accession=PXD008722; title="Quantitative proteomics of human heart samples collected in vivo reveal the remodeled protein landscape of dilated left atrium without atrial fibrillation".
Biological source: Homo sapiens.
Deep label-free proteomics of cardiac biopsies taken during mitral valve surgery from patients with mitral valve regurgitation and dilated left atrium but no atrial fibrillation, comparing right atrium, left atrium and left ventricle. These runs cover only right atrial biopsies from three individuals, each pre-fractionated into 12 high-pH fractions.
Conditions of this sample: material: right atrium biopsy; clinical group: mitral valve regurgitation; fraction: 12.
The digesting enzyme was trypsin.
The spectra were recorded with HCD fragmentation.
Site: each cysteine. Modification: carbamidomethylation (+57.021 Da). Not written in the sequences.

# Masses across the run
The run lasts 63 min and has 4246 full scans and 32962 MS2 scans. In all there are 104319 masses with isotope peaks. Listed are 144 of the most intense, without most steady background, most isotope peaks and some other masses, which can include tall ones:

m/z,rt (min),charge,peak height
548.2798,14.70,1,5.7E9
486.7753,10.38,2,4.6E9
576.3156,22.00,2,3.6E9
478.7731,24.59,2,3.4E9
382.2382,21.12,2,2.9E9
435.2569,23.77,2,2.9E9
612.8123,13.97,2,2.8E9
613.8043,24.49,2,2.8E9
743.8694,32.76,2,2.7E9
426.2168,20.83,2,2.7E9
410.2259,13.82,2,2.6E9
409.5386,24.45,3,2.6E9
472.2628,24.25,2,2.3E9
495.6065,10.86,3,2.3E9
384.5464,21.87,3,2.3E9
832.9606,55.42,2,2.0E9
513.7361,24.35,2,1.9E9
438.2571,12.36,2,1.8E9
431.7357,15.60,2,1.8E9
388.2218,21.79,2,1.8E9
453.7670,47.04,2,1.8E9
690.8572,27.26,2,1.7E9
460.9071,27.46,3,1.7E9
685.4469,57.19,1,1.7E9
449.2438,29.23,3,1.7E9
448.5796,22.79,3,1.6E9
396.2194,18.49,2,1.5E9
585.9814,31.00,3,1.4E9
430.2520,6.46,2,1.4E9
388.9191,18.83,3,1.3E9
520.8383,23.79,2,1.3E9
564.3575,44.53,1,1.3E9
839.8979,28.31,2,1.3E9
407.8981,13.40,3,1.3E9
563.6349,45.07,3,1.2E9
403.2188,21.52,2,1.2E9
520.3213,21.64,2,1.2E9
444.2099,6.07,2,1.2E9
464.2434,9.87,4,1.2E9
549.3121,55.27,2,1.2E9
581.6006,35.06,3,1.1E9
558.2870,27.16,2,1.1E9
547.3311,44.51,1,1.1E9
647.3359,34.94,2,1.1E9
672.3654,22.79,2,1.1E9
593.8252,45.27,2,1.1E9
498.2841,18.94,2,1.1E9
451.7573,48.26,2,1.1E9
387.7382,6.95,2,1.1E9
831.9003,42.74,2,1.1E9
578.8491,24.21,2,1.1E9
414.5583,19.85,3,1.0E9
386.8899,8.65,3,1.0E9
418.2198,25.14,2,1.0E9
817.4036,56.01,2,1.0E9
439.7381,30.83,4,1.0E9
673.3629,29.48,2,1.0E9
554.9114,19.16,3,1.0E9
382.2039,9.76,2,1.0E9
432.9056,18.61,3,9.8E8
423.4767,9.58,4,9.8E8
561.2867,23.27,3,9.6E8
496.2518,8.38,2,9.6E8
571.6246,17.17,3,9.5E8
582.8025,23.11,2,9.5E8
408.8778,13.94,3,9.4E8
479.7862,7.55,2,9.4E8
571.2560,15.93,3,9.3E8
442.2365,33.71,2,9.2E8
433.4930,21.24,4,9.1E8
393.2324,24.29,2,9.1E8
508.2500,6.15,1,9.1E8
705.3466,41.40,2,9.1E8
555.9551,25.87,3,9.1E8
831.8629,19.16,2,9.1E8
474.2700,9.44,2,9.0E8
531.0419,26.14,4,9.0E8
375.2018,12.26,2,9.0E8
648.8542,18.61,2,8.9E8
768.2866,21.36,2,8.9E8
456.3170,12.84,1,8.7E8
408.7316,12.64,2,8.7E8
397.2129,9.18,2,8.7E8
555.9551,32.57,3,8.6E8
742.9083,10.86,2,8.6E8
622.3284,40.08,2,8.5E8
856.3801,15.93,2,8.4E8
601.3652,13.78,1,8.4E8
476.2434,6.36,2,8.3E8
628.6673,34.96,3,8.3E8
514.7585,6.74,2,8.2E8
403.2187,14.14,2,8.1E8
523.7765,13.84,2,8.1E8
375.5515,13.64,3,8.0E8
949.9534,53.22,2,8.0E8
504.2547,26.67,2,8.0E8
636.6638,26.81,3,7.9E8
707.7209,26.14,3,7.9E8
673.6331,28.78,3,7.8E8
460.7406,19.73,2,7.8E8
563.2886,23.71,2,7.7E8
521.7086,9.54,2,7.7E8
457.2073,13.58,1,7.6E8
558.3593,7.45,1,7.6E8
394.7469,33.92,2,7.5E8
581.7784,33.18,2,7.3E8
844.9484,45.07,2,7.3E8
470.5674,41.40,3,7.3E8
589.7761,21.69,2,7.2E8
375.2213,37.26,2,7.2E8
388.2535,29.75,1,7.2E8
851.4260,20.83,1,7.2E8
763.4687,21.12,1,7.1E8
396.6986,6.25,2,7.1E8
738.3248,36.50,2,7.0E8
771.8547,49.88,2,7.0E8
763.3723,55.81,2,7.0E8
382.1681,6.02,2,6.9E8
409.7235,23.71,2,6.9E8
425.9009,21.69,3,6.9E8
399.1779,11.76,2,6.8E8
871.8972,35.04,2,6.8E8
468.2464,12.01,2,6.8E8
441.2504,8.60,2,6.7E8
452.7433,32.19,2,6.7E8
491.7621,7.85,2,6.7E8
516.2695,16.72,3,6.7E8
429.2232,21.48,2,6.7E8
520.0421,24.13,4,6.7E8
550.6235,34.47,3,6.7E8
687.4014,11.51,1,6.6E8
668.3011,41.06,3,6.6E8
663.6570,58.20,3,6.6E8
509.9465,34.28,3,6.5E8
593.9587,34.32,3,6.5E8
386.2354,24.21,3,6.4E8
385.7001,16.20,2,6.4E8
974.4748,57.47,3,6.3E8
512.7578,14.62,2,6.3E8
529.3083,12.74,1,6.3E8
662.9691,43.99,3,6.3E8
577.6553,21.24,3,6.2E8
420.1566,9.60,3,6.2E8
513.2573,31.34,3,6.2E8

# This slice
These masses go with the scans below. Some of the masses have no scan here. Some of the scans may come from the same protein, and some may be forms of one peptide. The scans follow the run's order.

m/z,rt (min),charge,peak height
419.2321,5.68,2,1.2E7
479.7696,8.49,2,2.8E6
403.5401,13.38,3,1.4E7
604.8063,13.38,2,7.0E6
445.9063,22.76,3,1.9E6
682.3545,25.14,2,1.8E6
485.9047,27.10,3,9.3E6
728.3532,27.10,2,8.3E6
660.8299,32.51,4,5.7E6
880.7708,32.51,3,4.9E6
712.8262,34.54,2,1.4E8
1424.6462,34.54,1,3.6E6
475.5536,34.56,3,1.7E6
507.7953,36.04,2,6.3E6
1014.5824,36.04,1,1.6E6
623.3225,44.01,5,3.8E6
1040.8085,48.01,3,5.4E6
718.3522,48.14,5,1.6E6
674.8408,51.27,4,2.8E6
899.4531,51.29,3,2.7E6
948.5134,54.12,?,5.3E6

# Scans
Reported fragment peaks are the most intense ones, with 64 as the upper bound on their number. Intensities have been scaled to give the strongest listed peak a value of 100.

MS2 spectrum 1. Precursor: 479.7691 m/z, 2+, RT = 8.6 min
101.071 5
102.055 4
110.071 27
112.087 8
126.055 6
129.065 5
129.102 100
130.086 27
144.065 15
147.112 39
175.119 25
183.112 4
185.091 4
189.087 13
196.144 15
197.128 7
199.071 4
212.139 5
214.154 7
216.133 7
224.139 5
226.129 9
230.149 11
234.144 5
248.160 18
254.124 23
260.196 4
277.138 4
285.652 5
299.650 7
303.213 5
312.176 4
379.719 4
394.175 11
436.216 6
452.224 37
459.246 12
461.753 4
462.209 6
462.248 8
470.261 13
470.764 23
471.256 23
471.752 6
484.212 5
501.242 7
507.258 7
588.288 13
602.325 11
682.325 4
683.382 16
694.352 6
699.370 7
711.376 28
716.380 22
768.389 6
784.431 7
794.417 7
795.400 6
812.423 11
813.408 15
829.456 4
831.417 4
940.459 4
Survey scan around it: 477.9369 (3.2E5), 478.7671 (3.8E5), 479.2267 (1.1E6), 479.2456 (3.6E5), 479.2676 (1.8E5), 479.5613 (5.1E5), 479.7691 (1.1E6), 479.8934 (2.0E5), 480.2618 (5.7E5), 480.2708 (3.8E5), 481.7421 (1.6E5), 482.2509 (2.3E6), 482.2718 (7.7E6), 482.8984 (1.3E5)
Shortlist: {"QDRTPLTK": 0.95}
Protein: AP-3 complex subunit beta-1 (AP3B1, O00203)
What each peak is:
a1: 101.071
imm R-17: 112.087
y1-18: 129.102
y1-17: 130.086
y1: 147.112
y2-18: 230.149
y2: 248.160
b5(2+): 299.650
p-18(2+): 470.764
p-17(2+): 471.256
b4-17: 484.212
b4: 501.242
a6: 683.382
b6-17: 694.352
b6: 711.376
a7: 784.431
b7-18: 794.417
b7-17: 795.400
b7: 812.423

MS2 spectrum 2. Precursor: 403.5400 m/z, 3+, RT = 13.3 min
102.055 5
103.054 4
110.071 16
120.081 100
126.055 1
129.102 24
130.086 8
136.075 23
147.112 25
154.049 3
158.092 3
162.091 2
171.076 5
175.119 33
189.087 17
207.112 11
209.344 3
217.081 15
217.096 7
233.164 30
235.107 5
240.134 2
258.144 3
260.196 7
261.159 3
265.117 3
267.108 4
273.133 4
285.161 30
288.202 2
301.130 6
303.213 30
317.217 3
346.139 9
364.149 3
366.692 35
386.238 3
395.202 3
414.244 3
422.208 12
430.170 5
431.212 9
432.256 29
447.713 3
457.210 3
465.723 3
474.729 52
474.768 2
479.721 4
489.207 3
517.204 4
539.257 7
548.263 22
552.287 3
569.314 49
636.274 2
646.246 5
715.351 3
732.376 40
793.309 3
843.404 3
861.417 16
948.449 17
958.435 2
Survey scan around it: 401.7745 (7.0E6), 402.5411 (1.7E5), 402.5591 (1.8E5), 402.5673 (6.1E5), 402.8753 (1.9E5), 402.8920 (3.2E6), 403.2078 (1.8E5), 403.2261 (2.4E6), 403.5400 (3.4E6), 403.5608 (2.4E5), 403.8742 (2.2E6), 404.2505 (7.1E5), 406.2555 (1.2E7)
Shortlist: {"LFSEYHEKR": 0.99}
Protein: Haloacid dehalogenase-like hydrolase domain-containing 5 (HDHD5, Q9BXW7)
What each peak is:
imm E: 102.055
imm H: 110.071
imm F: 120.081
imm Y: 136.075
y1-17: 158.092
y1: 175.119
int SE-28: 189.087
int FS-28: 207.112
int SE: 217.081
int FS-18: 217.096
a2: 233.164
int FS: 235.107
int EK-18: 240.134
int EK: 258.144
b2: 261.159
int HE: 267.108
int YH-28: 273.133
y4(2+): 285.161
int YH: 301.130
y2: 303.213
int FSE-18: 346.139
int FSE: 364.149
y5(2+): 366.692
int HEK: 395.202
y3-18: 414.244
y6-18(2+): 422.208
int EYH: 430.170
y6(2+): 431.212
y3: 432.256
y7-18(2+): 465.723
y7(2+): 474.729
int SEYH: 517.204
y8-18(2+): 539.257
y8(2+): 548.263
y4-17: 552.287
y4: 569.314
y5-17: 715.351
y5: 732.376
y6-18: 843.404
y6: 861.417
y7: 948.449

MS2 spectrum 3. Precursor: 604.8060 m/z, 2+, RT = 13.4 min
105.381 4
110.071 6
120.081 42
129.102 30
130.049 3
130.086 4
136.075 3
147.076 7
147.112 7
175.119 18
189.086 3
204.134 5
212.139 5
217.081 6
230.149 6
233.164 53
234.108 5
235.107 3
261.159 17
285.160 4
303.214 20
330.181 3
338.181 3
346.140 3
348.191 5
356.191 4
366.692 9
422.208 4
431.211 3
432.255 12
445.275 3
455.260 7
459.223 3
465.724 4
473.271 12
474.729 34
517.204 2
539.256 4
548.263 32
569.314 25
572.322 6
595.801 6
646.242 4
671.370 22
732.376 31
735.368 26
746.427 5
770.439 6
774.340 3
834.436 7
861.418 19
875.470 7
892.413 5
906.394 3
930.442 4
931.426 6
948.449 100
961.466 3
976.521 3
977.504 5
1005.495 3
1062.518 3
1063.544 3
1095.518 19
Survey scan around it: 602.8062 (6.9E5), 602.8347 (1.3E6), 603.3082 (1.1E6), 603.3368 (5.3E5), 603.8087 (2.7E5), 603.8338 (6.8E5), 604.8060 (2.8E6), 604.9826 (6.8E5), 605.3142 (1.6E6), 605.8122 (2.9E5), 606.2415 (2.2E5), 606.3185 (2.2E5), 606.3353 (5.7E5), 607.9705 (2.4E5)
Same neutral mass as scan 2, at another charge and at about the same time. Recurring here: that scan's y4(2+), y5, y5(2+), y6, y6(2+), y7, y7(2+) and y8(2+).
Shortlist: {"LFSEYHEKR": 0.99}
Protein: Haloacid dehalogenase-like hydrolase domain-containing 5 (HDHD5, Q9BXW7)
What each peak is:
imm H: 110.071
imm F: 120.081
imm Y: 136.075
y1: 175.119
int SE-28: 189.086
int SE: 217.081
a2: 233.164
int FS: 235.107
b2: 261.159
y4(2+): 285.160
y2: 303.214
b3-18: 330.181
b3: 348.191
y5(2+): 366.692
y6-18(2+): 422.208
y6(2+): 431.211
y3: 432.255
b4-18: 459.223
y7-18(2+): 465.724
y7(2+): 474.729
int SEYH: 517.204
y8-18(2+): 539.256
y8(2+): 548.263
y4: 569.314
p-18(2+): 595.801
y5: 732.376
y6: 861.418
b7: 906.394
y7-18: 930.442
y7-17: 931.426
y7: 948.449
y8: 1095.518

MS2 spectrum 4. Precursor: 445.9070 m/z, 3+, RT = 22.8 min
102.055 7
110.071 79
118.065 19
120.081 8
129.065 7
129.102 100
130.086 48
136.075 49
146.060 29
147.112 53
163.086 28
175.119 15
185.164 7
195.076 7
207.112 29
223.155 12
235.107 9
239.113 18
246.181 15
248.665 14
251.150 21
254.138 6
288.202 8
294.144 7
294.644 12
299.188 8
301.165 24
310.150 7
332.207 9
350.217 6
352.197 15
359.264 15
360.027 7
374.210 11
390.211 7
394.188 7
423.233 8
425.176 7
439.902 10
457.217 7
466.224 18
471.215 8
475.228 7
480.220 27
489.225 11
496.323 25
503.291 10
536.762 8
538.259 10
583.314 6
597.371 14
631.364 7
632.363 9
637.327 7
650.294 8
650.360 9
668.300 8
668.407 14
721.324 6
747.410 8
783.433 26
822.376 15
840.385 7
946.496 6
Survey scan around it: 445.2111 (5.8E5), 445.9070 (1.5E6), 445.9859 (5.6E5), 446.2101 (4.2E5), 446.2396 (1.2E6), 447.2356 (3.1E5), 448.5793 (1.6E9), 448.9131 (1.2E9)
Shortlist: {"W[Trp->Kynurenin]KAYDATHLVK": 0.85, "another sequence or form": 0.15}
Protein: S-formylglutathione hydrolase (ESD, P10768)
What each peak is:
imm H: 110.071
y1-18: 129.102
y1-17: 130.086
imm Y: 136.075
y1: 147.112
a1: 163.086
int AY-28: 207.112
int HL-28: 223.155
int AY: 235.107
int TH: 239.113
y2: 246.181
y4(2+): 248.665
int HL: 251.150
y5(2+): 299.188
b2-18: 301.165
int ATH: 310.150
int HLV: 350.217
int THL: 352.197
y3: 359.264
b3: 390.211
int ATHL: 423.233
int DATH: 425.176
p-18(3+): 439.902
b8-18(2+): 480.220
b8(2+): 489.225
y4: 496.323
b9-18(2+): 536.762
y5: 597.371
b5-18: 650.294
b5: 668.300
y6: 668.407
b6-18: 721.324
y7: 783.433
b7-18: 822.376
b7: 840.385
y8: 946.496

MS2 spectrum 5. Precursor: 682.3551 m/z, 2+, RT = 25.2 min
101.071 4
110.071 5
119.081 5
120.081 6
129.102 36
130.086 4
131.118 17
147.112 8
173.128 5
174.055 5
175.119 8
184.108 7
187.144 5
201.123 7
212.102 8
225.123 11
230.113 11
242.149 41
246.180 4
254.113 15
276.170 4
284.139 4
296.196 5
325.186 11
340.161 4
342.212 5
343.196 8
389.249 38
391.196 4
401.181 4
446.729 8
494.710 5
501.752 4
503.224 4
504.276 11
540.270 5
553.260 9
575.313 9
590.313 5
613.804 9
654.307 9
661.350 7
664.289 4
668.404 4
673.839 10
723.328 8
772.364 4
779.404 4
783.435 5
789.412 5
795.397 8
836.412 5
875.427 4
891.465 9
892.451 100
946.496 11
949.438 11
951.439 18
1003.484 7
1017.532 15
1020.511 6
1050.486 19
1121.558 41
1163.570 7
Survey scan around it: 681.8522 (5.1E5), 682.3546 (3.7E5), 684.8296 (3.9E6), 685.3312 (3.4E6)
Shortlist: {"W[Dioxidation]KAYDATHLVK": 0.40, "another sequence or form": 0.60}
Protein: S-formylglutathione hydrolase (ESD, P10768), if the peptide is right
What each peak is:
imm H: 110.071
y1-18: 129.102
y1-17: 130.086
y1: 147.112
y2: 246.180
b3-17: 401.181
b8-17(2+): 494.710
b8(2+): 503.224
y6: 668.404
p-17(2+): 673.839
y7: 783.435
y8: 946.496
y9: 1017.532

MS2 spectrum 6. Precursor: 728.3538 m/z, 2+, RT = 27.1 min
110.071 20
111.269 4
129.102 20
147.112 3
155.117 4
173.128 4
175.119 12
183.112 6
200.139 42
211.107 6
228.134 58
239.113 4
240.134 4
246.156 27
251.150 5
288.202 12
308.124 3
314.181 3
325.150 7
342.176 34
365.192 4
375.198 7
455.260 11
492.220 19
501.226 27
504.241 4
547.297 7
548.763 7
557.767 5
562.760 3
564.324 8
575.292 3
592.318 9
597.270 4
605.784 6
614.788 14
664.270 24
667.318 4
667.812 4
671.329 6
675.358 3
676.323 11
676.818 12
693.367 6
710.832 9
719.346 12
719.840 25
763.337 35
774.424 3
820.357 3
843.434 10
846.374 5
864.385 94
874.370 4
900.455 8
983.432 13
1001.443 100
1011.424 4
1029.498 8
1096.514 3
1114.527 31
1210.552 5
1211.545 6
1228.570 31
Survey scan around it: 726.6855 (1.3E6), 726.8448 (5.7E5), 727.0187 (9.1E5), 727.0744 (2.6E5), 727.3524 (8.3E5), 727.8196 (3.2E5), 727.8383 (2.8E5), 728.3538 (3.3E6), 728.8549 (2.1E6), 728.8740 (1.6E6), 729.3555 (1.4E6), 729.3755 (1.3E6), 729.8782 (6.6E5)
Shortlist: {"NLNLHTVCEEAR": 0.99}
Protein: Lipoyl synthase, mitochondrial (LIAS, O43766)
What each peak is:
imm H: 110.071
y1: 175.119
a2: 200.139
b2-17: 211.107
b2: 228.134
int HT: 239.113
y2: 246.156
int LH: 251.150
a3: 314.181
b3-17: 325.150
b3: 342.176
int NLH: 365.192
y3: 375.198
b4: 455.260
y8-18(2+): 492.220
y8(2+): 501.226
y4: 504.241
y9-18(2+): 548.763
y9(2+): 557.767
a5: 564.324
b5-17: 575.292
b5: 592.318
b10-17(2+): 597.270
b10(2+): 605.784
y10(2+): 614.788
y5: 664.270
y11(2+): 671.329
b6-18: 675.358
b6: 693.367
p-18(2+): 719.346
p-17(2+): 719.840
y6: 763.337
b7-18: 774.424
y7-18: 846.374
y7: 864.385
y8-18: 983.432
y8: 1001.443
y9-18: 1096.514
y9: 1114.527
b10: 1210.552
y10-17: 1211.545
y10: 1228.570

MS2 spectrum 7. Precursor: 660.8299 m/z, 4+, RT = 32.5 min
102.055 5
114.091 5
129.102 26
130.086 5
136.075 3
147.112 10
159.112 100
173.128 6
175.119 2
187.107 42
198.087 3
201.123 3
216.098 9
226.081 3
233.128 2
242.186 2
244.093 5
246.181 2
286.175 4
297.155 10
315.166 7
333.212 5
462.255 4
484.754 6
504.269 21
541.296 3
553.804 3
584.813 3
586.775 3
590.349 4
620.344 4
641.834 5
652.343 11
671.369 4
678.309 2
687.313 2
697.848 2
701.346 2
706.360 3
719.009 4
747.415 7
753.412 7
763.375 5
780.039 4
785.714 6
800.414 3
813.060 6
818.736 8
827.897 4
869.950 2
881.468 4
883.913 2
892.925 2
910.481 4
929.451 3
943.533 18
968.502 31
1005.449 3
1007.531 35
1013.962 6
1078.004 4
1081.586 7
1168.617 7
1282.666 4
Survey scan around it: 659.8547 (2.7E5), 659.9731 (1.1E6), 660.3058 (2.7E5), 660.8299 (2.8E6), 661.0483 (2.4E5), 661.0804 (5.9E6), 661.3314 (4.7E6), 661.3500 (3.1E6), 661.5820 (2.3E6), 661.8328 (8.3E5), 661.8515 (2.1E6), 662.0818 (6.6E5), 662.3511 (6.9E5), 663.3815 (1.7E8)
Shortlist: {"SVVSLKNEEENENSISQYKESVK": 0.99}
Protein: Small ribosomal subunit protein mS35 (MRPS35, P82673)
What each peak is:
imm E: 102.055
y1-18: 129.102
y1-17: 130.086
imm Y: 136.075
y1: 147.112
a2: 159.112
int SL-28: 173.128
b2: 187.107
int SQ-18: 198.087
int SL: 201.123
int SQ: 216.098
int NE-18: 226.081
int LK: 242.186
int NE: 244.093
y2: 246.181
b3: 286.175
int NSI-18: 297.155
int NSI: 315.166
y3: 333.212
y4: 462.255
y8(2+): 484.754
y9(2+): 541.296
y10(2+): 584.813
y5: 590.349
y11(2+): 641.834
y12-17(2+): 697.848
y12(2+): 706.360
y18(3+): 719.009
y6: 753.412
y13(2+): 763.375
y20(3+): 785.714
y21(3+): 818.736
y14(2+): 827.897
y7: 881.468
y15-17(2+): 883.913
y8: 968.502
y17-17(2+): 1005.449
y17(2+): 1013.962
y18(2+): 1078.004
y9: 1081.586
y10: 1168.617
y11: 1282.666

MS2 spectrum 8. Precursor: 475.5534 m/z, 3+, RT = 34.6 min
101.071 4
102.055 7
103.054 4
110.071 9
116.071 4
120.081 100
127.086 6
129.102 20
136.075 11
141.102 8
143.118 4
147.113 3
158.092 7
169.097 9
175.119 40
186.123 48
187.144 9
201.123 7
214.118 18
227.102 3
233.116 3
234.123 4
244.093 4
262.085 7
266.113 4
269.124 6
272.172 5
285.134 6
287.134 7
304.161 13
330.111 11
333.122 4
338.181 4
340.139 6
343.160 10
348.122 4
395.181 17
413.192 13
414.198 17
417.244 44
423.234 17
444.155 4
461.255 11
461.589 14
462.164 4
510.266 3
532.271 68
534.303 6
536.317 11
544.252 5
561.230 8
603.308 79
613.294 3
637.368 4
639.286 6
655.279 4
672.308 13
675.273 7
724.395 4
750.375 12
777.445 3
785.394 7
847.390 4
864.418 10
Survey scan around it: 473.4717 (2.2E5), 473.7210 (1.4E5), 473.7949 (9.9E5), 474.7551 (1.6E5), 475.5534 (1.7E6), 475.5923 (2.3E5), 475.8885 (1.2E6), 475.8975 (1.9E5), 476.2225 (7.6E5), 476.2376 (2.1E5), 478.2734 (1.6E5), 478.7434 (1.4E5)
Shortlist: {"NVEAM[Oxidation]NFADIER": 0.99}
Protein: Dihydrolipoyllysine-residue succinyltransferase component of 2-oxoglutarate dehydrogenase complex, mitochondrial (DLST, P36957)
What each peak is:
imm E: 102.055
imm F: 120.081
y1-17: 158.092
y1: 175.119
a2: 186.123
b2: 214.118
int M[Oxidation]N: 262.085
y2-17: 287.134
y2: 304.161
int EAM[Oxidation]-18: 330.111
int AM[Oxidation]N: 333.122
b3: 343.160
int EAM[Oxidation]: 348.122
b4: 414.198
y3: 417.244
int EAM[Oxidation]N: 462.164
y4: 532.271
b5: 561.230
y5: 603.308
b6: 675.273
y6: 750.375
y7-17: 847.390
y7: 864.418

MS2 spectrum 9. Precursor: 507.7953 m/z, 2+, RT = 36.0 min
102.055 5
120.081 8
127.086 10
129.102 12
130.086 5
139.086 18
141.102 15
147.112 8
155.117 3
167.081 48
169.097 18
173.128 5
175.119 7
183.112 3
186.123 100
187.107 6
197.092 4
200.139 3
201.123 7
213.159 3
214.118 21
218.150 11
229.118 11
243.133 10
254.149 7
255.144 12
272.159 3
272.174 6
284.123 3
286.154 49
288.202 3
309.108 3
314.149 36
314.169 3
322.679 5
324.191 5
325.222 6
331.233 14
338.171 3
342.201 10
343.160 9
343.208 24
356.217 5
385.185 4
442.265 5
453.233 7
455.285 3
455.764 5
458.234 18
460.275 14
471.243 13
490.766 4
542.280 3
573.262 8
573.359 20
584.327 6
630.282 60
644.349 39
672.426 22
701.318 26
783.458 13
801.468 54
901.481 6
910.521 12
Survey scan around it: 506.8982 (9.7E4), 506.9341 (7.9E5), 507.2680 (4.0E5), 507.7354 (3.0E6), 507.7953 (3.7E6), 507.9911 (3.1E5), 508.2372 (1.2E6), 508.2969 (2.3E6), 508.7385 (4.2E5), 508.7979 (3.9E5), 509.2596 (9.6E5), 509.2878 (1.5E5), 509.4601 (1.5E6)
Shortlist: {"NVEVIELAK": 0.99}
Protein: AP-3 complex subunit beta-1 (AP3B1, O00203)
What each peak is:
imm E: 102.055
y1-18: 129.102
y1-17: 130.086
y1: 147.112
a2: 186.123
b2-17: 197.092
y2-18: 200.139
y2-17: 201.123
b2: 214.118
y2: 218.150
int ELA: 314.169
int EVI-18: 324.191
y3: 331.233
int EVI: 342.201
b3: 343.160
int IEL: 356.217
y4-18: 442.265
int VIEL: 455.285
y4: 460.275
int EVIE: 471.243
y5: 573.359
y6: 672.426
y7-18: 783.458
y7: 801.468

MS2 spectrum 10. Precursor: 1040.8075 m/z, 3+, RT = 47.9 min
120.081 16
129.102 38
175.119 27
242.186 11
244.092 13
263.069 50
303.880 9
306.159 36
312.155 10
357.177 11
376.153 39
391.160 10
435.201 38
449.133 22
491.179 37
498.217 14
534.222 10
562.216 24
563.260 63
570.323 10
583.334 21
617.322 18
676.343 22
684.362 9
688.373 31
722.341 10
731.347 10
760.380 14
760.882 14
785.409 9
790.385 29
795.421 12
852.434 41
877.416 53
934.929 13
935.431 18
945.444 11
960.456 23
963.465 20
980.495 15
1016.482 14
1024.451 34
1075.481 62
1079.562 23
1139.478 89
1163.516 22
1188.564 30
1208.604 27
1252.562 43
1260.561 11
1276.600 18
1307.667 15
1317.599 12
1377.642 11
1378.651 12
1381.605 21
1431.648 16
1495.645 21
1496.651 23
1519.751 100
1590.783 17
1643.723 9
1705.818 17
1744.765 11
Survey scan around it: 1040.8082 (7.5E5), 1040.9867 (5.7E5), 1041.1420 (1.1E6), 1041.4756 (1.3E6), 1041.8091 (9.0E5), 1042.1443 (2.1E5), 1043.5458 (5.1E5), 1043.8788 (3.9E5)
Shortlist: {"LKEAQNTCAM[Oxidation]LTTFNEIDM[Oxidation]SNIQEMR": 0.99}
Protein: Dihydrolipoyllysine-residue succinyltransferase component of 2-oxoglutarate dehydrogenase complex, mitochondrial (DLST, P36957)
What each peak is:
imm F: 120.081
y1: 175.119
b2: 242.186
int NE: 244.092
int DM[Oxidation]: 263.069
y2: 306.159
int NEI: 357.177
int IDM[Oxidation]: 376.153
int FNE: 391.160
y3: 435.201
y4: 563.260
b5: 570.323
y5: 676.343
b6: 684.362
b7: 785.409
y6: 790.385
y7: 877.416
b16(2+): 934.929
b16(2+) 13C: 935.431
b8: 945.444
y8-64: 960.456
b9: 1016.482
y8: 1024.451
y9-64: 1075.481
y9: 1139.478
b10: 1163.516
y10-64: 1188.564
y10: 1252.562
b11: 1276.600
y11-64: 1317.599
b12: 1377.642
b12 13C: 1378.651
y11: 1381.605
y12-64: 1431.648
y12: 1495.645
y12 13C: 1496.651

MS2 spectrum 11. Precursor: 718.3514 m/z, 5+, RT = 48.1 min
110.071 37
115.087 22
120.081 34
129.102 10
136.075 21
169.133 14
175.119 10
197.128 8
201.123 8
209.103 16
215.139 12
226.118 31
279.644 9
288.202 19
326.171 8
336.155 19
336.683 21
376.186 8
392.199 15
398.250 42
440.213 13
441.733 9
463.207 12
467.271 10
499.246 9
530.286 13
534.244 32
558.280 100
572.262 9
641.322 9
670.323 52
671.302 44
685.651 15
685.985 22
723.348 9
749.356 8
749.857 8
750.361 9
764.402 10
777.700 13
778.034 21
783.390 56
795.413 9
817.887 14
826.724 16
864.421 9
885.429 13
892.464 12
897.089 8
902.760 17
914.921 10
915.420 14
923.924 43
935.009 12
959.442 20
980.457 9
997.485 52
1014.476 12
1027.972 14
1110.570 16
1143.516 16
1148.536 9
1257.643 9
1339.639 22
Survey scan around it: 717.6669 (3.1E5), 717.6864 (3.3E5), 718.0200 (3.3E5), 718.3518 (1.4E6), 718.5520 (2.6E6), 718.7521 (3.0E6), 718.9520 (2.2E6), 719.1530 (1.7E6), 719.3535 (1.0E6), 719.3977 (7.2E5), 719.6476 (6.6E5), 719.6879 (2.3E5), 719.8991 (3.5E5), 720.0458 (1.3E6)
Shortlist: {"RLQCPQVDLFYLHAPDHGTPVEETLHACQR": 0.99}
Protein: Aflatoxin B1 aldehyde reductase member 2 (AKR7A2, O43488)
What each peak is:
imm H: 110.071
imm F: 120.081
imm Y: 136.075
int PV-28: 169.133
y1: 175.119
int PV: 197.128
int HA: 209.103
int TL: 215.139
int PQ: 226.118
b4(2+): 279.644
int PVE: 326.171
y5(2+): 336.155
int DLF: 376.186
b6(2+): 392.199
b3: 398.250
int PQVD: 440.213
b7(2+): 441.733
y3: 463.207
b8(2+): 499.246
a4: 530.286
y4: 534.244
b4: 558.280
y9(2+): 572.262
y11(2+): 670.323
y5: 671.302
y18(3+): 685.651
y18(3+) 13C: 685.985
y19(3+): 723.348
y13(2+): 749.356
y13(2+) 13C: 749.857
b19(3+): 750.361
y20(3+): 777.700
y20(3+) 13C: 778.034
b6: 783.390
y14(2+): 817.887
y21(3+): 826.724
y22(3+): 864.421
y7: 885.429
y23(3+): 902.760
y16-18(2+): 914.921
y16-17(2+): 915.420
y16(2+): 923.924
y17(2+): 959.442
b8-17: 980.457
b8: 997.485
y8: 1014.476
y18(2+): 1027.972
b9: 1110.570
y9: 1143.516
b10: 1257.643
y11: 1339.639

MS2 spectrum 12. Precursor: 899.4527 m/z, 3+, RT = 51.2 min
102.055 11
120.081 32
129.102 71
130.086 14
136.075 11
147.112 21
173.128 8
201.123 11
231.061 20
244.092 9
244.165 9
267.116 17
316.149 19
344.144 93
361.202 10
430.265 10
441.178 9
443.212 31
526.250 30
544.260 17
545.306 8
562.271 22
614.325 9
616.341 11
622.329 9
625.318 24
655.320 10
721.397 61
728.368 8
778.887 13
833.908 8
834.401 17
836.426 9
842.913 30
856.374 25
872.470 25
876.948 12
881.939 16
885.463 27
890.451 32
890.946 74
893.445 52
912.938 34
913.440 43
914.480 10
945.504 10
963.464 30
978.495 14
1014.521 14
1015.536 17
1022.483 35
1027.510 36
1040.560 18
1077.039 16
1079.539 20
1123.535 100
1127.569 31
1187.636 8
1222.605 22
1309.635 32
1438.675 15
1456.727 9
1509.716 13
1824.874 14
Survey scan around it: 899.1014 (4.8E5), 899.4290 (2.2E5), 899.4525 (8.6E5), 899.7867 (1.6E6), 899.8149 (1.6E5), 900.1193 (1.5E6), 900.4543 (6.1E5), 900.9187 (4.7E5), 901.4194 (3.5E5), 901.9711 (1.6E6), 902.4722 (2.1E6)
Shortlist: {"DDLVTVKTPAFAESVTEGDVRW[Trp->Kynurenin]EK": 0.85, "another sequence or form": 0.15}
Protein: Dihydrolipoyllysine-residue succinyltransferase component of 2-oxoglutarate dehydrogenase complex, mitochondrial (DLST, P36957)
What each peak is:
imm E: 102.055
imm F: 120.081
y1-18: 129.102
y1-17: 130.086
y1: 147.112
int VT-28: 173.128
int VT: 201.123
b2: 231.061
a3: 316.149
b3: 344.144
y5(2+): 361.202
int TVKT: 430.265
b4: 443.212
b5-18: 526.250
b5: 544.260
y9(2+): 562.271
y4: 622.329
b6-18: 625.318
y11(2+): 655.320
y5: 721.397
b15-17(2+): 778.887
y6: 836.426
b8: 872.470
y7: 893.445
y16(2+): 912.938
y16(2+) 13C: 913.440
y17(2+): 963.464
y8: 1022.483
y18(2+): 1027.510
b10: 1040.560
y19(2+): 1077.039
y9: 1123.535
y20(2+): 1127.569
b11: 1187.636
y10: 1222.605
y11: 1309.635
y12: 1438.675
b14-18: 1456.727
y13: 1509.716
y16: 1824.874

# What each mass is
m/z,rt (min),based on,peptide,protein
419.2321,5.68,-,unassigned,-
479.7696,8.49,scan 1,QDRTPLTK,AP3B1
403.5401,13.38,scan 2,LFSEYHEKR,HDHD5
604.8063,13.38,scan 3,LFSEYHEKR,HDHD5
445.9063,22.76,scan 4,W[Trp->Kynurenin]KAYDATHLVK,ESD
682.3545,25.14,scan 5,W[Dioxidation]KAYDATHLVK (only a guess),"ESD, if the peptide is right"
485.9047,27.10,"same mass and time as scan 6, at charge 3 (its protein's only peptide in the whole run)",NLNLHTVCEEAR,LIAS (rests on one peptide)
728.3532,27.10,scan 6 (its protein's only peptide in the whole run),NLNLHTVCEEAR,LIAS (rests on one peptide)
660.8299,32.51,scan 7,SVVSLKNEEENENSISQYKESVK,MRPS35
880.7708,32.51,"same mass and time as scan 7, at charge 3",SVVSLKNEEENENSISQYKESVK,MRPS35
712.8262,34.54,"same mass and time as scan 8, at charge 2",NVEAM[Oxidation]NFADIER,DLST
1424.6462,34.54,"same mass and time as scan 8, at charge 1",NVEAM[Oxidation]NFADIER,DLST
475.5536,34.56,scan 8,NVEAM[Oxidation]NFADIER,DLST
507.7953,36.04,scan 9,NVEVIELAK,AP3B1
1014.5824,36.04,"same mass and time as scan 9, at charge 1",NVEVIELAK,AP3B1
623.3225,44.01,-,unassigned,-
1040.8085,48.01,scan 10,LKEAQNTCAM[Oxidation]LTTFNEIDM[Oxidation]SNIQEMR,DLST
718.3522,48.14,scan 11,RLQCPQVDLFYLHAPDHGTPVEETLHACQR,AKR7A2
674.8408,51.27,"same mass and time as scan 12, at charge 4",DDLVTVKTPAFAESVTEGDVRW[Trp->Kynurenin]EK,DLST
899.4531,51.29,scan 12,DDLVTVKTPAFAESVTEGDVRW[Trp->Kynurenin]EK,DLST
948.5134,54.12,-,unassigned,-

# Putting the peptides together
- Scans 1 and 9: 2 peptides of AP-3 complex subunit beta-1 (AP3B1, O00203). These scans cover residues 650-658 and 807-814 of its 1094 residues.
- Scans 8, 10 and 12: 3 peptides of Dihydrolipoyllysine-residue succinyltransferase component of 2-oxoglutarate dehydrogenase complex, mitochondrial (DLST, P36957). These scans cover residues 68-91, 238-263 and 334-345 of its 453 residues.